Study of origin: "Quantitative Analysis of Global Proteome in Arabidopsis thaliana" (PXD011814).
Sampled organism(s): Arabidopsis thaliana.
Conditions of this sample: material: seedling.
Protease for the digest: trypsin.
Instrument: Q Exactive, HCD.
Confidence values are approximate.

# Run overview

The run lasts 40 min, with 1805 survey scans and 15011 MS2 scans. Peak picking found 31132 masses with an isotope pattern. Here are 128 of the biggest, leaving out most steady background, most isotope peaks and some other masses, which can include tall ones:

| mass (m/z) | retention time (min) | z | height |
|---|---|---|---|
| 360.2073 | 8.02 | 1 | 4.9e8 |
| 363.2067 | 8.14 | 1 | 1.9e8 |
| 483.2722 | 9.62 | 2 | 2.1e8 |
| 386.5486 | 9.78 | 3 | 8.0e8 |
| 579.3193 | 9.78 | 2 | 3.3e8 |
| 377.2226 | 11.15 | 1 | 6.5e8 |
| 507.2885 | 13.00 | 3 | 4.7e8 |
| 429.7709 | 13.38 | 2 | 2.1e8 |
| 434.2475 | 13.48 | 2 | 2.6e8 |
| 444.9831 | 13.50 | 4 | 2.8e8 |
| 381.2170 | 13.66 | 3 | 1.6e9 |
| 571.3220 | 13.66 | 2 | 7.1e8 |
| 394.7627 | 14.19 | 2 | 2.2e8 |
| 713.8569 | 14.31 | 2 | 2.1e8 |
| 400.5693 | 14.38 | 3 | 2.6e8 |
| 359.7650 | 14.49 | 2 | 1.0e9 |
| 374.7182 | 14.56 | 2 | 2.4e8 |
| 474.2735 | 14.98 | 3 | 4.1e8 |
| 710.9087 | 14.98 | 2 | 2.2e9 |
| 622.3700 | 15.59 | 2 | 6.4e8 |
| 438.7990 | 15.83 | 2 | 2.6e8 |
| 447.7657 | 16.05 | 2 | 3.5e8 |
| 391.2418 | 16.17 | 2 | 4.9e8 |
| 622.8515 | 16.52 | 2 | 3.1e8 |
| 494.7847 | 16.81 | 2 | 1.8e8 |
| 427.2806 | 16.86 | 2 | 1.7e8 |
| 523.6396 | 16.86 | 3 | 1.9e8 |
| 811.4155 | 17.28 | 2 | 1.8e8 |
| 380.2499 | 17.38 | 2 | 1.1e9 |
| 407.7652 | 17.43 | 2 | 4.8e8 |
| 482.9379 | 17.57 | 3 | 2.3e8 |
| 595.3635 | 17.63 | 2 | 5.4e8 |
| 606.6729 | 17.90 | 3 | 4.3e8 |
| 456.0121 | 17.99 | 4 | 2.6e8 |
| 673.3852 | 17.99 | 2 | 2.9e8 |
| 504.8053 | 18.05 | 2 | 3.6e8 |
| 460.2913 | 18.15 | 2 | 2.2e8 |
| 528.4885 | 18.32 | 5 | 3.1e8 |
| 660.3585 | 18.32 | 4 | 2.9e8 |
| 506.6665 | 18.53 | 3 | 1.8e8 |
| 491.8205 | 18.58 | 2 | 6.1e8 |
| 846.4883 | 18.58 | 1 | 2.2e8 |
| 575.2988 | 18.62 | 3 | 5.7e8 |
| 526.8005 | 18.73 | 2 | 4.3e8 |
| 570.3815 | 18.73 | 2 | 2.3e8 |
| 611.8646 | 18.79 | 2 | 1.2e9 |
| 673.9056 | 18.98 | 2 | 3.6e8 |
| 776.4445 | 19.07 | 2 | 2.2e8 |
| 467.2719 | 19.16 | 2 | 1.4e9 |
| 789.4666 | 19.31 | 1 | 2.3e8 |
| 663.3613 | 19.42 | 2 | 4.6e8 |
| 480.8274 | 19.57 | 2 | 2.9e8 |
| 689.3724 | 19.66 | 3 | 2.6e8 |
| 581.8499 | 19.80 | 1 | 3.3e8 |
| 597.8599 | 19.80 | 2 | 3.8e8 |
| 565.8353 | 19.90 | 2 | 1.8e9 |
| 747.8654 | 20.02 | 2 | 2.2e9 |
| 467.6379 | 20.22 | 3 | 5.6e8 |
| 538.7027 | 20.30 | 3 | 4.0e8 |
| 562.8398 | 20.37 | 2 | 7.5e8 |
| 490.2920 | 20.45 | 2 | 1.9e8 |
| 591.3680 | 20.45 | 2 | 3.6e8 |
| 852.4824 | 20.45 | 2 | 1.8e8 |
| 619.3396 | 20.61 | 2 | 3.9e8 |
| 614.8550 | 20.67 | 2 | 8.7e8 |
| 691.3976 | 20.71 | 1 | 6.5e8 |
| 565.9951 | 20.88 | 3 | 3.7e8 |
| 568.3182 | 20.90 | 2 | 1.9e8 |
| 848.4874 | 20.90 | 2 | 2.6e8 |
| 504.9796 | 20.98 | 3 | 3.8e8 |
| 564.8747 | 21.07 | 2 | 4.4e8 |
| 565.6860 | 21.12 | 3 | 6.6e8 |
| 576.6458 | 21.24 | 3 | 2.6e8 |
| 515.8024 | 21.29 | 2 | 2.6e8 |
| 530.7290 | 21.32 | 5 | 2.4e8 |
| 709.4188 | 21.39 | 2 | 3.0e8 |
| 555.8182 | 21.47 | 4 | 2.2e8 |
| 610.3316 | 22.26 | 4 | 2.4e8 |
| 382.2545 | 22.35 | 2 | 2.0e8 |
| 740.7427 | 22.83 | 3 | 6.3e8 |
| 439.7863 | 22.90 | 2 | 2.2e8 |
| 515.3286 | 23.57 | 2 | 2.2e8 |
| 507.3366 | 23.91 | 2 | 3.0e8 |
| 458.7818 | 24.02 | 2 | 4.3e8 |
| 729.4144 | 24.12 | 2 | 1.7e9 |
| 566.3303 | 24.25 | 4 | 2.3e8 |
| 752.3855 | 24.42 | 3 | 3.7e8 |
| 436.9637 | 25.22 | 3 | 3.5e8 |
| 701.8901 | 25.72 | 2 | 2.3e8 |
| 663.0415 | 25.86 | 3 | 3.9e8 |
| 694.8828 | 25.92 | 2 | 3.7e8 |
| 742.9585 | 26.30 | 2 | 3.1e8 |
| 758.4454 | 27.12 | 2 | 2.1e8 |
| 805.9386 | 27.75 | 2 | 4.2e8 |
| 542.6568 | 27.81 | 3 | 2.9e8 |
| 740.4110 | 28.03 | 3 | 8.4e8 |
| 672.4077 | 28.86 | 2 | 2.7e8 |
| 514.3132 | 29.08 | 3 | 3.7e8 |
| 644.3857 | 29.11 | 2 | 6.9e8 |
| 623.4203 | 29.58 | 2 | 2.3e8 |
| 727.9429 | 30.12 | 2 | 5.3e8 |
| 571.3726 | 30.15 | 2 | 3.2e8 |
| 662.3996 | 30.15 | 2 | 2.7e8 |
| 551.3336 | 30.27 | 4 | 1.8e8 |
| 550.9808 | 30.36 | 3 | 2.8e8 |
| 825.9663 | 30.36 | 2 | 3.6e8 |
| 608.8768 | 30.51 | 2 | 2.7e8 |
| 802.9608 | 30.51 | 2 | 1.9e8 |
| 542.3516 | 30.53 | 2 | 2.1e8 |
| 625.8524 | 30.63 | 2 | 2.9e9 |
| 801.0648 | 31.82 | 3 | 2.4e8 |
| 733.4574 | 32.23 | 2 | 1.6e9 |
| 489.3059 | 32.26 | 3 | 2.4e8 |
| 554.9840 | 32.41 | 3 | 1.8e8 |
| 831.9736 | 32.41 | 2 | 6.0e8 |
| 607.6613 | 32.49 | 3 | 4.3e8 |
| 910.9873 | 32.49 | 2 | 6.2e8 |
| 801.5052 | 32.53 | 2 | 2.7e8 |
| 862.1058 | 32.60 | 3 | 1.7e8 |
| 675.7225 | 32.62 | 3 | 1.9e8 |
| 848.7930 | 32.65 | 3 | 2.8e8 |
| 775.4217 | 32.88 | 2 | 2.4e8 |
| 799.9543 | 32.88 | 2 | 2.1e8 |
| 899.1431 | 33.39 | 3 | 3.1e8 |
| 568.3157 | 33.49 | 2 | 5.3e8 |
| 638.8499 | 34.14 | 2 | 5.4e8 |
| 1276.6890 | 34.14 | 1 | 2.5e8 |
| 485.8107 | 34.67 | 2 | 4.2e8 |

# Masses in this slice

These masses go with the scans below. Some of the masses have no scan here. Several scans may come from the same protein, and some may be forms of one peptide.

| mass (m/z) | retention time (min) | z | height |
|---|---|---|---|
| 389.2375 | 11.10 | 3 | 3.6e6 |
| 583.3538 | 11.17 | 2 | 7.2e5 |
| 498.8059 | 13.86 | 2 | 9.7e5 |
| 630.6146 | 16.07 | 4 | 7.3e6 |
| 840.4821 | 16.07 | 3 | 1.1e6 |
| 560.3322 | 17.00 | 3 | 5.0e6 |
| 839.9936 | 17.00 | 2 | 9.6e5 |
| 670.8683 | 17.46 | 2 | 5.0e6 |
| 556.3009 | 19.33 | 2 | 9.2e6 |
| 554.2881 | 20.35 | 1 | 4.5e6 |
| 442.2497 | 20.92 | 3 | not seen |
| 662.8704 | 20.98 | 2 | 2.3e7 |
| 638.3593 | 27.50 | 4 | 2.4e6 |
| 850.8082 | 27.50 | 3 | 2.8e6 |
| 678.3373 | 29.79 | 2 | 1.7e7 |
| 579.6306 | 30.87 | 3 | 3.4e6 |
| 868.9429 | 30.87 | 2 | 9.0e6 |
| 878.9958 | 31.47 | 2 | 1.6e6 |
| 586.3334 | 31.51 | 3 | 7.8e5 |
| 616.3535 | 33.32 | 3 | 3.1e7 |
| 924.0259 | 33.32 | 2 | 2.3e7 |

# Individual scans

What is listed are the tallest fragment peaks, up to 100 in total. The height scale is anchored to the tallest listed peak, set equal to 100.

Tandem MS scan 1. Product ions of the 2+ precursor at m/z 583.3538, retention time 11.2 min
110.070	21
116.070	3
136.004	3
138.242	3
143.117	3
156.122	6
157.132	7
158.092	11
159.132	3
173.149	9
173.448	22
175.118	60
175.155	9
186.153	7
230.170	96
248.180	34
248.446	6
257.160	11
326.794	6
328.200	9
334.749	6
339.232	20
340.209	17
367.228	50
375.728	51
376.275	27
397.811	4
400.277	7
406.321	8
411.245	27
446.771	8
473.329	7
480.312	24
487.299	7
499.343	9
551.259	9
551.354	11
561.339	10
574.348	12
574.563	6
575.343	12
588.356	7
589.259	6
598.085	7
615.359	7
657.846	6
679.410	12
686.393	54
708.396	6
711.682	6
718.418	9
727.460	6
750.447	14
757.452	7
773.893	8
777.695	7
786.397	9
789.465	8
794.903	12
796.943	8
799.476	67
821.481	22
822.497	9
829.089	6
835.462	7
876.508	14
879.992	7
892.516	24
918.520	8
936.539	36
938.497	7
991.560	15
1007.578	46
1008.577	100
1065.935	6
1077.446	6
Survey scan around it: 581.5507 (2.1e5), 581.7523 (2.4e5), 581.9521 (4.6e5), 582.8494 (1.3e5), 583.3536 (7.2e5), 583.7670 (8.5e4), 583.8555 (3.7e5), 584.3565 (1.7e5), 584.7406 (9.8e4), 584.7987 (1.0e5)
Shortlist:
- [TMT6plex]-HIAQAAAVR [99%]
Source protein: Diacylglycerol kinase 3 (DGK3, Q8VZG1)
Explained peaks: 110.070 imm H; 158.092 y1-NH3; 175.118 y1; 230.170 cleaved tag; 257.160 y2-NH3; 328.200 y3-NH3; 339.232 a1; 340.209 b4++; 367.228 b1; 375.728 b5++; 411.245 b6++; 446.771 b7++; 480.312 b2; 487.299 y5; 551.354 b3; 574.348 parent-H2O++; 615.359 y6; 679.410 b4; 686.393 y7; 750.447 b5; 799.476 y8; 821.481 b6; 892.516 b7

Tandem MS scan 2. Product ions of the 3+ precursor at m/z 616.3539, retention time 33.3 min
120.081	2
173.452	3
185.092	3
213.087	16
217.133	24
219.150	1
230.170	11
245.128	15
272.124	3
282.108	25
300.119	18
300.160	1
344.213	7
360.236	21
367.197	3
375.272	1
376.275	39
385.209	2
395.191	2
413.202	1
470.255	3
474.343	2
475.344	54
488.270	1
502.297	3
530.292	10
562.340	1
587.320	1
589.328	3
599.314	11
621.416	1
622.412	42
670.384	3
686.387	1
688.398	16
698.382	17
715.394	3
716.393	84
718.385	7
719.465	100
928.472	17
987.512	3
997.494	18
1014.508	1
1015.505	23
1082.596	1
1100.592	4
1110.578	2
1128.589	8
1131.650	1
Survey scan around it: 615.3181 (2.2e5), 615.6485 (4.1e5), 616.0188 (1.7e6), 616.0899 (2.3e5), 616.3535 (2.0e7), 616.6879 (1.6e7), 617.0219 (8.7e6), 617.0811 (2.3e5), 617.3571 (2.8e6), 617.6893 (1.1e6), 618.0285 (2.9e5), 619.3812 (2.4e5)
Shortlist:
- [TMT6plex]-NWSVPDSLPFVK[TMT6plex] [99%]
Source protein: Valyl-tRNA synthetase (AT9943_LOCUS19329, A0A7G2F850)
Explained peaks: 120.081 imm F; 185.092 PD-CO internal; 213.087 PD internal; 217.133 PF-CO internal; 230.170 cleaved tag; 245.128 PF internal; 282.108 PDS-H2O internal; 300.119 PDS internal; 344.213 b1; 360.236 y4++; 376.275 y1; 413.202 PDSL internal; 475.344 y2; 502.297 a2; 530.292 b2; 589.328 a3; 599.314 b3-H2O; 622.412 y3; 688.398 a4; 698.382 b4-H2O; 716.393 b4; 719.465 y4; 928.472 b6; 987.512 a7; 997.494 b7-H2O; 1015.505 b7; 1100.592 a8; 1110.578 b8-H2O; 1128.589 b8; 1131.650 y8

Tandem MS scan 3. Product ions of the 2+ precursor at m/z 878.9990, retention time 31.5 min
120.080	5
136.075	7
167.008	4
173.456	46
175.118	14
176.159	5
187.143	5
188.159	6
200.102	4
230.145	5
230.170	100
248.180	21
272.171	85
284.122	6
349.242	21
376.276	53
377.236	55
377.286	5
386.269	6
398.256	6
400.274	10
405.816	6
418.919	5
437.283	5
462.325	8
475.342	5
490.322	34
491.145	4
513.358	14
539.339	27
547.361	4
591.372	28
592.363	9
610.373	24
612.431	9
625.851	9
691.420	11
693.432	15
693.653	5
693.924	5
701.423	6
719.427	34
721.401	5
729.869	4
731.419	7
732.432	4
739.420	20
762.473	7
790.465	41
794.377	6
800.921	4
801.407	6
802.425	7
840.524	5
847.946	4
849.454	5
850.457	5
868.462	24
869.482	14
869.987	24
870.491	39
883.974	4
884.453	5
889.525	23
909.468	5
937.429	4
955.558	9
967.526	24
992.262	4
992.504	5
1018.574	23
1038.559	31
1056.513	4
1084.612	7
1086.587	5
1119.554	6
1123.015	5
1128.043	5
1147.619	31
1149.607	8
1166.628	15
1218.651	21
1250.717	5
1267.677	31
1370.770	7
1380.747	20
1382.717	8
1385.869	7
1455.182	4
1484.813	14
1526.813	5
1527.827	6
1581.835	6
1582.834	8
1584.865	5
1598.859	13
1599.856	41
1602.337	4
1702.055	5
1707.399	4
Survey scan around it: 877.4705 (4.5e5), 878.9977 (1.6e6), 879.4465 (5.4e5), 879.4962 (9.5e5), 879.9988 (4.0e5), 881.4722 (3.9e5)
Shortlist:
- [TMT6plex]-FLTQAVEEAYK[TMT6plex] [99%]
Source protein: Guanosine deaminase (GSDA, Q94BU8)
Explained peaks: 120.080 imm F; 136.075 imm Y; 200.102 QA internal; 230.170 cleaved tag; 349.242 a1; 376.276 y1; 377.236 b1; 462.325 a2; 490.322 b2; 539.339 y2; 591.372 b3; 592.363 y3-H2O; 610.373 y3; 701.423 b4-H2O; 719.427 b4; 721.401 y4-H2O; 739.420 y4; 762.473 a5; 790.465 b5; 850.457 y5-H2O; 868.462 y5; 869.987 parent-H2O++; 870.491 parent-NH3++; 889.525 b6; 967.526 y6; 1018.574 b7; 1038.559 y7; 1147.619 b8; 1149.607 y8-NH3; 1166.628 y8; 1218.651 b9; 1267.677 y9; 1380.747 y10

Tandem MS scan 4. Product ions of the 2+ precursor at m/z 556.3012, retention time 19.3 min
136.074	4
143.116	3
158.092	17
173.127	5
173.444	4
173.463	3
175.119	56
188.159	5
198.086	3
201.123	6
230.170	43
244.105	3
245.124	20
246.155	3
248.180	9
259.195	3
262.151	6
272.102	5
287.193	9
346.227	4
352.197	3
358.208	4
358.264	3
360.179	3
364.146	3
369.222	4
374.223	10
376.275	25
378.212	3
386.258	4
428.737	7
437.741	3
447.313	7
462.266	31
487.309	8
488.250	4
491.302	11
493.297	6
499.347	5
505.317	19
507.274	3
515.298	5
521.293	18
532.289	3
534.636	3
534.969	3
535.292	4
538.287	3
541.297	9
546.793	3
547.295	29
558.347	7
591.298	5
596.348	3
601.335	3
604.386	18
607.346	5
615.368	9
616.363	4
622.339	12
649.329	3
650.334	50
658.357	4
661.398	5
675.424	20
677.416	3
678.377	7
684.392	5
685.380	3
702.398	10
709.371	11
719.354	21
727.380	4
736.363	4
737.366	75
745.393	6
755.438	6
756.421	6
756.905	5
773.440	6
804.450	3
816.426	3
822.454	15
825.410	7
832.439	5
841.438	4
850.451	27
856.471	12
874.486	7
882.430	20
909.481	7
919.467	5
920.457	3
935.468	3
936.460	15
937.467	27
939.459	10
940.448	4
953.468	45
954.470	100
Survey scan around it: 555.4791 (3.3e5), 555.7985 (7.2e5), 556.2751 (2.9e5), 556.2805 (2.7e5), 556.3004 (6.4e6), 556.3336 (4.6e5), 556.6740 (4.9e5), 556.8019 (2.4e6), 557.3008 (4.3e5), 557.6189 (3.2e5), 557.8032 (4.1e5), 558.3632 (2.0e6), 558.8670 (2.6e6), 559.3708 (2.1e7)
Shortlist:
- [TMT6plex]-GSFESLSR [99%]
Source protein: Eukaryotic translation initiation factor 4B3 (EIF4B3, Q9SZP8)
Explained peaks: 158.092 y1-NH3; 175.119 y1; 230.170 cleaved tag; 245.124 y2-NH3; 259.195 a1; 262.151 y2; 287.193 b1; 346.227 a2; 358.208 y3-NH3; 374.223 b2; 462.266 y4; 493.297 a3; 521.293 b3; 547.295 parent-H2O++; 622.339 a4; 650.334 b4; 709.371 a5; 719.354 b5-H2O; 737.366 b5; 822.454 a6; 825.410 y7; 832.439 b6-H2O; 850.451 b6; 919.467 b7-H2O

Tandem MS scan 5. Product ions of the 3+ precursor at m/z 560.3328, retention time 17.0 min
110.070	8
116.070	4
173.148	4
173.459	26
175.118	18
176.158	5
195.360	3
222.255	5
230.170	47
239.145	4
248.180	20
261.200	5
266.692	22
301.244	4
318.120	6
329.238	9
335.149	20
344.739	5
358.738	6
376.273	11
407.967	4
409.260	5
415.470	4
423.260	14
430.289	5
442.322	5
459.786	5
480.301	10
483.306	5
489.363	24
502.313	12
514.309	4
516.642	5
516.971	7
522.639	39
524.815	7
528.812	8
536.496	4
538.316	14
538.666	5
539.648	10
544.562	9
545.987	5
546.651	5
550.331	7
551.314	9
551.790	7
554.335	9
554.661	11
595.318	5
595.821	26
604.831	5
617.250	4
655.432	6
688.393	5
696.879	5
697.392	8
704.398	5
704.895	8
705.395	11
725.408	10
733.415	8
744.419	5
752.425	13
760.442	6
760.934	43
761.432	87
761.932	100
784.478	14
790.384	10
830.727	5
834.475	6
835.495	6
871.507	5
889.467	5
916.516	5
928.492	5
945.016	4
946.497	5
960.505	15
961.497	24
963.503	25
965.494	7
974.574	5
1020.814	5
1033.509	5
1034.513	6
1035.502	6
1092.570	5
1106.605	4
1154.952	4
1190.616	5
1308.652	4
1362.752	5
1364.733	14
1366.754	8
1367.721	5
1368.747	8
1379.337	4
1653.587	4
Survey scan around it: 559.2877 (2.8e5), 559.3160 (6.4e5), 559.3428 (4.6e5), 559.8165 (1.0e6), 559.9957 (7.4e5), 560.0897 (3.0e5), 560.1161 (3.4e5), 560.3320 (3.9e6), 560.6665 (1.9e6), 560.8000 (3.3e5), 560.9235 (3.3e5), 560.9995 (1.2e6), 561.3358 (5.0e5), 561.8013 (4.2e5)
Shortlist:
- [TMT6plex]-K[TMT6plex]EETEDK[TMT6plex]I [90%]
Source protein: Eukaryotic translation initiation factor 4B3 (EIF4B3, Q9SZP8)
Explained peaks: 230.170 cleaved tag; 358.738 b2++; 423.260 b3++; 489.363 y2; 538.316 b5++; 554.335 parent-H2O+++; 554.661 parent-NH3+++; 595.821 b6++; 733.415 y4; 834.475 y5; 946.497 y6-NH3; 963.503 y6; 1092.570 y7; 1190.616 b6

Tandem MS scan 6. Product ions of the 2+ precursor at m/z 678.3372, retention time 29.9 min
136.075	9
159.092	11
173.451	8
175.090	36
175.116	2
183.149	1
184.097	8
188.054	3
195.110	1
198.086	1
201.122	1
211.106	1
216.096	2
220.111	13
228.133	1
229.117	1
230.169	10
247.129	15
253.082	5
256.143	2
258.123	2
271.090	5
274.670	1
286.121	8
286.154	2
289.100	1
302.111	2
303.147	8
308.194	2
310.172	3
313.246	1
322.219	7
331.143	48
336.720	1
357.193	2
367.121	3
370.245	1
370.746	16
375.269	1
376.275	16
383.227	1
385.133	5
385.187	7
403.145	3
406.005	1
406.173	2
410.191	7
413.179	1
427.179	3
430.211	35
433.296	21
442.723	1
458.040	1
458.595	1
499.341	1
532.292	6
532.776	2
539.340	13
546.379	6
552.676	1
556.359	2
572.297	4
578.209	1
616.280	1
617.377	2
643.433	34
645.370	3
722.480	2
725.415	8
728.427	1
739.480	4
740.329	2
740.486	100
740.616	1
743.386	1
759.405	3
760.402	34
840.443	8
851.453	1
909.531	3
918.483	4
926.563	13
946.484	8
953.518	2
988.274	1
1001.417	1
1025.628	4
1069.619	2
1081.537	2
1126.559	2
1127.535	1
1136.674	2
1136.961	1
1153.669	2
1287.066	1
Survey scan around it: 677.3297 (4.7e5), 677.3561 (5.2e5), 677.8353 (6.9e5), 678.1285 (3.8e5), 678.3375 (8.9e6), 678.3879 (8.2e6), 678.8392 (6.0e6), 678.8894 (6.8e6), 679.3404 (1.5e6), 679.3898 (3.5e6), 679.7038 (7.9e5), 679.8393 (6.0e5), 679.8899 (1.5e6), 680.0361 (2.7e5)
Shortlist: none found

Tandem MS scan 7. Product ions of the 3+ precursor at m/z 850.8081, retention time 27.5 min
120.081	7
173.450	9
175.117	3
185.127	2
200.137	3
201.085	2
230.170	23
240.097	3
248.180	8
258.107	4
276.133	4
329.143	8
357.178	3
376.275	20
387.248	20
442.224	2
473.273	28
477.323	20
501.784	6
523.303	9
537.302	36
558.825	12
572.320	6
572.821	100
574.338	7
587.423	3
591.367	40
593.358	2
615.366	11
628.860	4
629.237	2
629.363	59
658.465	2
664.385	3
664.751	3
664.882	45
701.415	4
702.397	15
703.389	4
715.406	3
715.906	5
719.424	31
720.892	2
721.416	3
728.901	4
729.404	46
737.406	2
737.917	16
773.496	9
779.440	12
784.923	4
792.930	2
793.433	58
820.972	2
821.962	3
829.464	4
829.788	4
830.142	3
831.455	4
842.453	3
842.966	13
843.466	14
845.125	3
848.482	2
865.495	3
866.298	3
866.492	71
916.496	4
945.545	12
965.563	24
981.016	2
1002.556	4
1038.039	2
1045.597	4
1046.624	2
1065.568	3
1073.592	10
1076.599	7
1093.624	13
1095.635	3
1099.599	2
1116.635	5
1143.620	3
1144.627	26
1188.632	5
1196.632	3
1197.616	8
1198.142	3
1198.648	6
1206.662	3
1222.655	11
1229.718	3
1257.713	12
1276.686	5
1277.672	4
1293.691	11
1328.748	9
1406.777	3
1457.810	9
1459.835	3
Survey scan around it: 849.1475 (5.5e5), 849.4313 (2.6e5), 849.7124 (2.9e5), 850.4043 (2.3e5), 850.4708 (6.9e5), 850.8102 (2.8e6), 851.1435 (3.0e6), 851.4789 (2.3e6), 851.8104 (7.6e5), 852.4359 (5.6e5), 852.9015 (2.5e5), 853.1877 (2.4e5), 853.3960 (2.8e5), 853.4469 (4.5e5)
Shortlist:
- [TMT6plex]-K[TMT6plex]ADGN[Deamidated]GAAIAEQVFQNTK[TMT6plex] [98%]
Source protein: Guanosine deaminase (GSDA, Q94BU8)
Explained peaks: 120.081 imm F; 185.127 AI internal; 201.085 AE internal; 230.170 cleaved tag; 240.097 EQ-H2O internal; 258.107 EQ internal; 276.133 FQ internal; 329.143 AEQ internal; 357.178 EQV internal; 376.275 y1; 387.248 b3++; 473.273 b5++; 477.323 y2; 501.784 b6++; 537.302 b7++; 572.821 b8++; 574.338 y3-NH3; 587.423 b1; 591.367 y3; 629.363 b9++; 658.465 b2; 664.882 b10++; 701.415 y4-H2O; 702.397 y4-NH3; 719.424 y4; 720.892 b11-NH3++; 729.404 b11++; 773.496 b3; 784.923 b12-NH3++; 793.433 b12++; 842.966 b13++; 843.466 b13++ isotope; 845.125 parent-NH3+++; 848.482 y5-H2O; 866.492 y5; 916.496 b14++; 945.545 b5; 965.563 y6; 1002.556 b6; 1045.597 a7; 1073.592 b7; 1076.599 y7-NH3; 1093.624 y7; 1116.635 a8; 1144.627 b8; 1222.655 y8; 1229.718 a9; 1257.713 b9; 1276.686 y9-NH3; 1293.691 y9; 1328.748 b10; 1406.777 y10; 1457.810 b11

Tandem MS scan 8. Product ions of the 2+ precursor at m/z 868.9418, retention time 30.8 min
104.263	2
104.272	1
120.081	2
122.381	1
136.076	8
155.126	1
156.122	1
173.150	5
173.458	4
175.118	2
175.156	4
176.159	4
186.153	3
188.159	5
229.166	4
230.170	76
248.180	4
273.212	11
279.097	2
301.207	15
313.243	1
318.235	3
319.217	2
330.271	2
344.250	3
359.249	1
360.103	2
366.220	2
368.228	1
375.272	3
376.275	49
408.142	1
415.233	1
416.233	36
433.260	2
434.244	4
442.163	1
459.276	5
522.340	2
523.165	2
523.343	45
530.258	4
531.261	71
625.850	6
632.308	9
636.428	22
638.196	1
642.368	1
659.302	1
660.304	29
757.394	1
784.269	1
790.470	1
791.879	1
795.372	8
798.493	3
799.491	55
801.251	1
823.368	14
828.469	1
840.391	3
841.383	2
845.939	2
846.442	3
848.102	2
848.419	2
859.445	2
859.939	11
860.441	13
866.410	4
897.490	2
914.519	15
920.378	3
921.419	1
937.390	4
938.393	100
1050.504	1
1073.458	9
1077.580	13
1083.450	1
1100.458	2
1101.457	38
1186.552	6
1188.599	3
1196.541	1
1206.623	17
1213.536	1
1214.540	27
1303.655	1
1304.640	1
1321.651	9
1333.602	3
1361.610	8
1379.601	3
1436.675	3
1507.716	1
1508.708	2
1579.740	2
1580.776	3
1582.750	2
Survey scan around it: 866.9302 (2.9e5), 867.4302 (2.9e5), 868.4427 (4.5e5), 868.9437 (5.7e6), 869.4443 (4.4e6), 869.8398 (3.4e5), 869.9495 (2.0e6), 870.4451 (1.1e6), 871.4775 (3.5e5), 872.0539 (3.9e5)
Shortlist:
- [TMT6plex]-ADDEYDYLFK[TMT6plex] [99%]
Source protein: Ras-related protein RABA1c (RABA1C, Q9FK68) (or a close relative)
Explained peaks: 120.081 imm F; 136.076 imm Y; 230.170 cleaved tag; 273.212 a1; 279.097 YD internal; 301.207 b1; 359.249 y1-NH3; 360.103 DDE internal; 376.275 y1; 408.142 DEY internal; 416.233 b2; 442.163 YDY internal; 523.165 DDEY internal; 523.343 y2; 531.261 b3; 632.308 a4; 636.428 y3; 660.304 b4; 795.372 a5; 799.491 y4; 823.368 b5; 859.939 parent-H2O++; 860.441 parent-H2O++ isotope; 897.490 y5-NH3; 914.519 y5; 920.378 b6-H2O; 938.393 b6; 1073.458 a7; 1077.580 y6; 1083.450 b7-H2O; 1101.457 b7; 1186.552 a8; 1206.623 y7; 1214.540 b8; 1321.651 y8; 1361.610 b9; 1436.675 y9

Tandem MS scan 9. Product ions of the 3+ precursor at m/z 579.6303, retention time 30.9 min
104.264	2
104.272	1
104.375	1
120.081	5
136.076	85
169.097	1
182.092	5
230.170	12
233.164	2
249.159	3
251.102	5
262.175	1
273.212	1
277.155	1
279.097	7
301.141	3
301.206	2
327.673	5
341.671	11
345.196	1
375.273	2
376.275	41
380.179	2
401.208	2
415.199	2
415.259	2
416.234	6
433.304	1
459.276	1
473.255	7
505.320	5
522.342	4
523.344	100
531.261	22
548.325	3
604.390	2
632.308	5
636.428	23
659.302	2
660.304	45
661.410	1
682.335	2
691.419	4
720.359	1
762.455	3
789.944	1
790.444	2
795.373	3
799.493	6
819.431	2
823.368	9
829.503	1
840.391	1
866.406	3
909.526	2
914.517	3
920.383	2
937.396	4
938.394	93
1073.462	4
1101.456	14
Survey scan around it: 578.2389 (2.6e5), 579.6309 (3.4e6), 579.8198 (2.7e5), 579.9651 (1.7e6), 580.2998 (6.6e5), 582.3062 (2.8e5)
The same neutral mass as scan 8, in a different charge state and at about the same time. The peaks in common include scan 8's b5, b6, b7, y1, y2, y3, y4 and y5.
Shortlist:
- [TMT6plex]-ADDEYDYLFK[TMT6plex] [99%]
Source protein: Ras-related protein RABA1c (RABA1C, Q9FK68) (or a close relative)
Explained peaks: 120.081 imm F; 136.076 imm Y; 230.170 cleaved tag; 249.159 YL-CO internal; 251.102 YD-CO internal; 262.175 y2++; 273.212 a1; 277.155 YL internal; 279.097 YD internal; 301.206 b1; 376.275 y1; 416.234 b2; 523.344 y2; 531.261 b3; 632.308 a4; 636.428 y3; 660.304 b4; 795.373 a5; 799.493 y4; 823.368 b5; 914.517 y5; 920.383 b6-H2O; 938.394 b6; 1073.462 a7; 1101.456 b7

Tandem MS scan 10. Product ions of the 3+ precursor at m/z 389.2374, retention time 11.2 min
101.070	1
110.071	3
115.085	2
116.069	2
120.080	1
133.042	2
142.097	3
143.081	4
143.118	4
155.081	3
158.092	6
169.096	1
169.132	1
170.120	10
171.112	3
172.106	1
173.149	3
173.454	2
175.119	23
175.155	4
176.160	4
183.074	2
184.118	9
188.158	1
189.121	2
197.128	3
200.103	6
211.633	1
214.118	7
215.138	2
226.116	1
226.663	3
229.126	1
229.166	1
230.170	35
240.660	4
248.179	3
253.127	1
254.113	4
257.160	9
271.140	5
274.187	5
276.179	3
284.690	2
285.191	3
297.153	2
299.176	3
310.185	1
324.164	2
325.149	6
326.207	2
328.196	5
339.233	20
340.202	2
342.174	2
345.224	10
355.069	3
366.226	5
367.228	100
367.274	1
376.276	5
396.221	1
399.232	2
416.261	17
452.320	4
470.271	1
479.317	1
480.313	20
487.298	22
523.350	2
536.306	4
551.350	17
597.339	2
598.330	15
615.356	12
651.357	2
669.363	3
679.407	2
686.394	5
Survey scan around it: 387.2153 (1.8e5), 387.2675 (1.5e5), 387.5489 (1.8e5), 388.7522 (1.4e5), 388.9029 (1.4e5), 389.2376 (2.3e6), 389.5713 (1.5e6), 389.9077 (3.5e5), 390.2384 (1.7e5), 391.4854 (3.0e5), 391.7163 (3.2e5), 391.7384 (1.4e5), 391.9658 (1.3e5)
Same neutral mass as scan 1, in a different charge state and at about the same time. Shared peaks include that scan's b1, b2, b3, b4, y1, y5, y6 and y7.
Shortlist:
- [TMT6plex]-HIAQAAAVR [99%]
Source protein: Diacylglycerol kinase 3 (DGK3, Q8VZG1)
Explained peaks: 101.070 imm Q; 110.071 imm H; 115.085 AA-CO internal; 143.081 AA internal; 143.118 AV-CO internal; 158.092 y1-NH3; 171.112 AV internal; 172.106 AQ-CO internal; 175.119 y1; 184.118 b1++; 200.103 AQ internal; 214.118 AAA internal; 230.170 cleaved tag; 240.660 b2++; 257.160 y2-NH3; 271.140 AQA internal; 274.187 y2; 276.179 b3++; 328.196 y3-NH3; 339.233 a1; 342.174 AQAA internal; 345.224 y3; 367.228 b1; 399.232 y4-NH3; 416.261 y4; 452.320 a2; 470.271 y5-NH3; 480.313 b2; 487.298 y5; 523.350 a3; 551.350 b3; 598.330 y6-NH3; 615.356 y6; 669.363 y7-NH3; 679.407 b4; 686.394 y7

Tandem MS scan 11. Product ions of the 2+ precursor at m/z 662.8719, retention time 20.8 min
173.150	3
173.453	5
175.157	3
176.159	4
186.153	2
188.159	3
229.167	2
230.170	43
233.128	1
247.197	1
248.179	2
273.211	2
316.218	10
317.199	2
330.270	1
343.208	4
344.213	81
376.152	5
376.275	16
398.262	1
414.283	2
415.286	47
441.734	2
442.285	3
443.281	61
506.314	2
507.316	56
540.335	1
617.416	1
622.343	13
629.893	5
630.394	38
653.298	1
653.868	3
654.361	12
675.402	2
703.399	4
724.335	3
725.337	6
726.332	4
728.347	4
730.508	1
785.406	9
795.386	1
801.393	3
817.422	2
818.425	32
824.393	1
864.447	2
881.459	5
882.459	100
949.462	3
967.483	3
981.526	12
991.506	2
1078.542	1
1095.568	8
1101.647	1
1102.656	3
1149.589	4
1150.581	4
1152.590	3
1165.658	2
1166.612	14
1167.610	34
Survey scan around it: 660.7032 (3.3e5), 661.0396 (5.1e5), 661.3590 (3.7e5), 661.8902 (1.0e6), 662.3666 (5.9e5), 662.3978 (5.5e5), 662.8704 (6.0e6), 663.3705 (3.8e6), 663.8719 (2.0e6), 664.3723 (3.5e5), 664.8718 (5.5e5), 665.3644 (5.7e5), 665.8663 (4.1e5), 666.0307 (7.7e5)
Shortlist:
- [TMT6plex]-NVPYDMK[TMT6plex] [99%]
Source protein: Valyl-tRNA synthetase (AT9943_LOCUS19329, A0A7G2F850)
Explained peaks: 230.170 cleaved tag; 316.218 a1; 344.213 b1; 376.152 PYD internal; 376.275 y1; 415.286 a2; 441.734 y5++; 443.281 b2; 507.316 y2; 540.335 b3; 622.343 y3; 653.868 parent-H2O++; 654.361 parent-NH3++; 675.402 a4; 703.399 b4; 785.406 y4; 801.393 b5-NH3; 818.425 b5; 864.447 y5-H2O; 882.459 y5; 949.462 b6; 981.526 y6

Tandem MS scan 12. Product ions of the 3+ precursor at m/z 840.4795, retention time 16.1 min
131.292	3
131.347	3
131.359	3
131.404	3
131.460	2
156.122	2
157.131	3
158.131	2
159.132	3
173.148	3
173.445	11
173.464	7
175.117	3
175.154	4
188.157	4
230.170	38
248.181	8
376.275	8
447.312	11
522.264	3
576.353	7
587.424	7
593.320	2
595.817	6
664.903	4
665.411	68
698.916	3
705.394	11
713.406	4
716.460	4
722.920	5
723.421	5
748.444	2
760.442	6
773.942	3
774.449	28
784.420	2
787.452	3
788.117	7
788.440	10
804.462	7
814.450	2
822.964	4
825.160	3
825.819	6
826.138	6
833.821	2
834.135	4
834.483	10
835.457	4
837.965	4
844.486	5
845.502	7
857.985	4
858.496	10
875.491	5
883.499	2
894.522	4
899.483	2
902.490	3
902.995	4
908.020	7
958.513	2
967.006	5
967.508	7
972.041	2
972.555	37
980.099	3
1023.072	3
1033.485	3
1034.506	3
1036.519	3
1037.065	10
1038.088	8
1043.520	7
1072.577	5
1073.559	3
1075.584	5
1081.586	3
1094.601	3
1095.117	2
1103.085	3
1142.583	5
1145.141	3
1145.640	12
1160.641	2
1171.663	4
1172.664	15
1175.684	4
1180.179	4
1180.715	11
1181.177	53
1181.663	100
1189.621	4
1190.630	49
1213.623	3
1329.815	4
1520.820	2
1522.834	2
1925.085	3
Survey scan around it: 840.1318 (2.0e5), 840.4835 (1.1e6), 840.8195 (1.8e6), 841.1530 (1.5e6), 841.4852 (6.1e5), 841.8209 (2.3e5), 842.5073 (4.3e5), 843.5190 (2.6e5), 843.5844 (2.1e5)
Shortlist:
- [TMT6plex]-K[TMT6plex]EETEDK[TMT6plex]PAVEEAK[TMT6plex] [99%]
Source protein: Eukaryotic translation initiation factor 4B3 (EIF4B3, Q9SZP8)
Explained peaks: 230.170 cleaved tag; 376.275 y1; 447.312 y2; 576.353 y3; 587.424 b1; 595.817 b6++; 665.411 y8++; 705.394 y4; 716.460 b2; 722.920 y9++; 723.421 y9++ isotope; 774.449 b7++; 787.452 y10++; 804.462 y5; 814.450 b8-NH3++; 822.964 b8++; 834.483 parent-H2O+++; 837.965 y11++; 845.502 b3; 858.496 b9++; 875.491 y6; 902.490 y12++; 902.995 y12++ isotope; 908.020 b10++; 958.513 y13-NH3++; 967.006 y13++; 967.508 y13++ isotope; 972.555 y7; 1037.065 b12++; 1072.577 b13++; 1075.584 b5; 1190.630 b6; 1329.815 y8

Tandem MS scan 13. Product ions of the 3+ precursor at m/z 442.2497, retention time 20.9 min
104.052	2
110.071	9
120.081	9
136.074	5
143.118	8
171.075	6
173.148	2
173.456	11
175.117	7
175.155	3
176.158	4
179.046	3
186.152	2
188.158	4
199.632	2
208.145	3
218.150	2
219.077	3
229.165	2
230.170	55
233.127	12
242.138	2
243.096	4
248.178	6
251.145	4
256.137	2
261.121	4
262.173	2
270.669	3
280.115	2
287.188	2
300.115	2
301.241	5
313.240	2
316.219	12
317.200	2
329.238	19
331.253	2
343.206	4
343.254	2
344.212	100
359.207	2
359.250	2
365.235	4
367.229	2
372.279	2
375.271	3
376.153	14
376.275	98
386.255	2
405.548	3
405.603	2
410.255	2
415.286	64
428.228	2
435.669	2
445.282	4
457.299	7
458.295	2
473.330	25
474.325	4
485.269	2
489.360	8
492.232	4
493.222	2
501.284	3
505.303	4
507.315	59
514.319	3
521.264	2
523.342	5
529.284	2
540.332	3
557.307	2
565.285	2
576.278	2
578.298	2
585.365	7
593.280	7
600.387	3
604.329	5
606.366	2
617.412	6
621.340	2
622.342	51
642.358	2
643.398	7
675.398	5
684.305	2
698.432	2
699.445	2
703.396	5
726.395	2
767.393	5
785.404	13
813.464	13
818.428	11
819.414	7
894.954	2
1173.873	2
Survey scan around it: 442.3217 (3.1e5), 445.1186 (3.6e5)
The same neutral mass as scan 11, at another charge and at about the same time. The peaks in common include that scan's b1, b3, b4, b5, y1, y2, y3 and y4.
Shortlist:
- [TMT6plex]-NVPYDMK[TMT6plex] [95%]
Source protein: Valyl-tRNA synthetase (AT9943_LOCUS19329, A0A7G2F850)
Explained peaks: 104.052 imm M; 136.074 imm Y; 230.170 cleaved tag; 233.127 PY-CO internal; 261.121 PY internal; 316.219 a1; 344.212 b1; 359.250 y1-NH3; 376.275 y1; 415.286 a2; 507.315 y2; 540.332 b3; 604.329 y3-H2O; 622.342 y3; 675.398 a4; 703.396 b4; 767.393 y4-H2O; 785.404 y4; 818.428 b5

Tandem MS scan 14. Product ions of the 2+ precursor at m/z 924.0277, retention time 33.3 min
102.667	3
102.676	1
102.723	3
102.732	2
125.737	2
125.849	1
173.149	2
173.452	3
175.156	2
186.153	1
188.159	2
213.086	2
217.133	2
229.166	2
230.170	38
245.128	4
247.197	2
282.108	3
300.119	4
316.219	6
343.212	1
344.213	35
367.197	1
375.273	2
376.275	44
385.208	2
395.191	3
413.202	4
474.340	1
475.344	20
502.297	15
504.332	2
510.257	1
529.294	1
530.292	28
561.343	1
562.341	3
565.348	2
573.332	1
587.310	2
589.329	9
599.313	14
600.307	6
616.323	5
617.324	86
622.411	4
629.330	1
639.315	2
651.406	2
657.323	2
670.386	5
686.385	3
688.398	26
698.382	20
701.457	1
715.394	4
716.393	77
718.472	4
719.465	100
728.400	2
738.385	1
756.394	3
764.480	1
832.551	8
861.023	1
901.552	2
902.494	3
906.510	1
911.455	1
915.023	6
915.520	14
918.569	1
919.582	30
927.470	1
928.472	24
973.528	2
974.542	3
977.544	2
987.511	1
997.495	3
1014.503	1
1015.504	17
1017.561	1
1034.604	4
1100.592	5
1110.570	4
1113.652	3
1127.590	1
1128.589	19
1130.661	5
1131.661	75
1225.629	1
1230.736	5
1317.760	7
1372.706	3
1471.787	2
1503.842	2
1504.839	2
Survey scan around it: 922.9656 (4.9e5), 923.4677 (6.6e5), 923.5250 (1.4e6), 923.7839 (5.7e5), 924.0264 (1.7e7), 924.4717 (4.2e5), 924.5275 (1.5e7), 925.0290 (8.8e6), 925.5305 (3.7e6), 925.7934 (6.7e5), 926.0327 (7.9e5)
The same neutral mass as scan 2, in a different charge state and at about the same time. Recurring here: that scan's b6, b7, b8, y1, y2, y3, y4 and y8.
Shortlist:
- [TMT6plex]-NWSVPDSLPFVK[TMT6plex] [99%]
Source protein: Valyl-tRNA synthetase (AT9943_LOCUS19329, A0A7G2F850)
Explained peaks: 213.086 PD internal; 217.133 PF-CO internal; 230.170 cleaved tag; 245.128 PF internal; 282.108 PDS-H2O internal; 300.119 PDS internal; 316.219 a1; 344.213 b1; 376.275 y1; 413.202 PDSL internal; 475.344 y2; 502.297 a2; 510.257 PDSLP internal; 530.292 b2; 589.329 a3; 599.313 b3-H2O; 617.324 b3; 622.411 y3; 657.323 PDSLPF internal; 688.398 a4; 698.382 b4-H2O; 701.457 y4-H2O; 716.393 b4; 719.465 y4; 832.551 y5; 911.455 b6-NH3; 915.023 parent-H2O++; 915.520 parent-NH3++; 919.582 y6; 928.472 b6; 987.511 a7; 997.495 b7-H2O; 1015.504 b7; 1034.604 y7; 1100.592 a8; 1110.570 b8-H2O; 1113.652 y8-H2O; 1128.589 b8; 1131.661 y8; 1230.736 y9; 1317.760 y10; 1372.706 b10; 1471.787 b11; 1503.842 y11; 1504.839 y11 isotope

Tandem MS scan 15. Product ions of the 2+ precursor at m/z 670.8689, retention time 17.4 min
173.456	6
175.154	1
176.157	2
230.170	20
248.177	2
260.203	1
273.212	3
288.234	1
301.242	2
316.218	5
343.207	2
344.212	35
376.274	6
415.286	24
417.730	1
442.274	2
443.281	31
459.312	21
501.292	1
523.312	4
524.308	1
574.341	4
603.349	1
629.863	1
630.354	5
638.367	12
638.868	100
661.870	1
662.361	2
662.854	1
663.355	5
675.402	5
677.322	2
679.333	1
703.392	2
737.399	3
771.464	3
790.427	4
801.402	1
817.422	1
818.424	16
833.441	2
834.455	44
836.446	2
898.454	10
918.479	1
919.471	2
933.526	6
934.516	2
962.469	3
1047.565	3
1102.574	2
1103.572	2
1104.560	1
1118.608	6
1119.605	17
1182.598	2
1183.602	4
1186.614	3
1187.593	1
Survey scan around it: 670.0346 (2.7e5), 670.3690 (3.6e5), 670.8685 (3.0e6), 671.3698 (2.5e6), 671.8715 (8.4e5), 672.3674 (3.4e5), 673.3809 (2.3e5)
Against scan 11, this peptide measures about 15.99 Da heavier. The peaks in common include that scan's b1, b2, b4, b5 and y1. Shifted by that mass: that scan's y2 to 523.312, y4 to 801.402, y5 to 898.454.
Shortlist:
- [TMT6plex]-NVPYDM[Oxidation]K[TMT6plex] [99%]
Source protein: Valyl-tRNA synthetase (AT9943_LOCUS19329, A0A7G2F850)
Explained peaks: 230.170 cleaved tag; 316.218 a1; 344.212 b1; 376.274 y1; 415.286 a2; 443.281 b2; 459.312 y2-CH4SO; 523.312 y2; 574.341 y3-CH4SO; 638.868 parent-CH4SO++; 661.870 parent-H2O++; 662.361 parent-NH3++; 675.402 a4; 703.392 b4; 737.399 y4-CH4SO; 790.427 a5; 801.402 y4; 818.424 b5; 834.455 y5-CH4SO; 898.454 y5; 933.526 y6-CH4SO

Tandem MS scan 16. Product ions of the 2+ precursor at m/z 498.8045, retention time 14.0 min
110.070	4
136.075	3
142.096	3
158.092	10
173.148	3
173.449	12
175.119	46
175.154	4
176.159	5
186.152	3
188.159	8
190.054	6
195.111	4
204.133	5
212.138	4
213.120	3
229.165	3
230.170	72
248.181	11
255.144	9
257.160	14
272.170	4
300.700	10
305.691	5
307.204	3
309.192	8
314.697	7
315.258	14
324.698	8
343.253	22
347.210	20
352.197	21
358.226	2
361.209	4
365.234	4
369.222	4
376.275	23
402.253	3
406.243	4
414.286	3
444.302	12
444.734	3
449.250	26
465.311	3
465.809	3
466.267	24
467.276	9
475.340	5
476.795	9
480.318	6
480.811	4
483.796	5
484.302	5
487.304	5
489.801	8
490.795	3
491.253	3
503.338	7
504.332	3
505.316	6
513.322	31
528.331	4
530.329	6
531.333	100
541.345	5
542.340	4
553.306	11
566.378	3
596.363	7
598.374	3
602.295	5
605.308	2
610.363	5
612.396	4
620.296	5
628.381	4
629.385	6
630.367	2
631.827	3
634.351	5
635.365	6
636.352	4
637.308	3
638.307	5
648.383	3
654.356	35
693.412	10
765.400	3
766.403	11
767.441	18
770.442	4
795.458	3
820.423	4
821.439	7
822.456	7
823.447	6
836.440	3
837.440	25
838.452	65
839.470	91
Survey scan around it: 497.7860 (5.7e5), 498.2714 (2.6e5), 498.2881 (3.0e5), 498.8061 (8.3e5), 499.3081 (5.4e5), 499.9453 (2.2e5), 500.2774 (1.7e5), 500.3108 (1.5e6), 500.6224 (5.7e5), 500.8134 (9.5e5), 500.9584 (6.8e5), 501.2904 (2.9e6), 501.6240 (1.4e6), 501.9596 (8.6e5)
Shortlist:
- [TMT6plex]-LTSPPPR [99%]
Source protein: Probable methyltransferase PMT1 (At3g23300, Q8H118) (or a close relative)
Explained peaks: 158.092 y1-NH3; 175.119 y1; 230.170 cleaved tag; 255.144 y2-NH3; 272.170 y2; 315.258 a1; 343.253 b1; 352.197 y3-NH3; 369.222 y3; 444.302 b2; 449.250 y4-NH3; 489.801 parent-H2O++; 503.338 a3; 513.322 b3-H2O; 531.333 b3; 553.306 y5; 628.381 b4; 636.352 y6-H2O; 654.356 y6

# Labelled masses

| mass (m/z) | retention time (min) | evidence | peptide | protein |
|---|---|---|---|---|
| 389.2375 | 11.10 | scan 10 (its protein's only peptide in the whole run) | [TMT6plex]-HIAQAAAVR | DGK3 (rests on one peptide) |
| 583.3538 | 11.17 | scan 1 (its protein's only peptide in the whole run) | [TMT6plex]-HIAQAAAVR | DGK3 (rests on one peptide) |
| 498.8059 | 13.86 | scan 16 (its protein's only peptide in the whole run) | [TMT6plex]-LTSPPPR | At3g23300 (or a close relative) (rests on one peptide) |
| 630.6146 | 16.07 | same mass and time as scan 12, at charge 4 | [TMT6plex]-K[TMT6plex]EETEDK[TMT6plex]PAVEEAK[TMT6plex] | EIF4B3 |
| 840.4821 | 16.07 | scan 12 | [TMT6plex]-K[TMT6plex]EETEDK[TMT6plex]PAVEEAK[TMT6plex] | EIF4B3 |
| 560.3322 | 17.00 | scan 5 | [TMT6plex]-K[TMT6plex]EETEDK[TMT6plex]I | EIF4B3 |
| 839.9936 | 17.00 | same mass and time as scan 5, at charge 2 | [TMT6plex]-K[TMT6plex]EETEDK[TMT6plex]I | EIF4B3 |
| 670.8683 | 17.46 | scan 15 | [TMT6plex]-NVPYDM[Oxidation]K[TMT6plex] | Valyl-tRNA synthetase (A0A7G2F850) |
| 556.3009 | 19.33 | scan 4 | [TMT6plex]-GSFESLSR | EIF4B3 |
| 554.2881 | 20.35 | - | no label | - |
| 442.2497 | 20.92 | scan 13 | [TMT6plex]-NVPYDMK[TMT6plex] | Valyl-tRNA synthetase (A0A7G2F850) |
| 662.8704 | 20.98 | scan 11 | [TMT6plex]-NVPYDMK[TMT6plex] | Valyl-tRNA synthetase (A0A7G2F850) |
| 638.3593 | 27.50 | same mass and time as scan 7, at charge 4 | [TMT6plex]-K[TMT6plex]ADGN[Deamidated]GAAIAEQVFQNTK[TMT6plex] | GSDA |
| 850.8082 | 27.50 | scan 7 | [TMT6plex]-K[TMT6plex]ADGN[Deamidated]GAAIAEQVFQNTK[TMT6plex] | GSDA |
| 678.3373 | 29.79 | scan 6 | no label | - |
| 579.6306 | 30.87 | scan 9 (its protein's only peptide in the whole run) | [TMT6plex]-ADDEYDYLFK[TMT6plex] | RABA1C (or a close relative) (rests on one peptide) |
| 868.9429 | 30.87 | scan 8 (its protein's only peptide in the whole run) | [TMT6plex]-ADDEYDYLFK[TMT6plex] | RABA1C (or a close relative) (rests on one peptide) |
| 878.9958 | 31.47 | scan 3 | [TMT6plex]-FLTQAVEEAYK[TMT6plex] | GSDA |
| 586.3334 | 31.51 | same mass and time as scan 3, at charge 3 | [TMT6plex]-FLTQAVEEAYK[TMT6plex] | GSDA |
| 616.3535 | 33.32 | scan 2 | [TMT6plex]-NWSVPDSLPFVK[TMT6plex] | Valyl-tRNA synthetase (A0A7G2F850) |
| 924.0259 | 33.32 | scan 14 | [TMT6plex]-NWSVPDSLPFVK[TMT6plex] | Valyl-tRNA synthetase (A0A7G2F850) |

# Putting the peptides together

- Scans 2, 11, 13, 14 and 15: 2 peptides of Valyl-tRNA synthetase (AT9943_LOCUS19329, A0A7G2F850). These scans cover residues 595-601 and 730-741 of its 2462 residues.
- Scans 3 and 7: 2 peptides of Guanosine deaminase (GSDA, Q94BU8). These scans cover residues 33-43 and 162-179 of its 185 residues.
- Scans 4, 5 and 12: 3 peptides of Eukaryotic translation initiation factor 4B3 (EIF4B3, Q9SZP8). These scans cover residues 233-240, 403-416 and 445-452 of its 452 residues.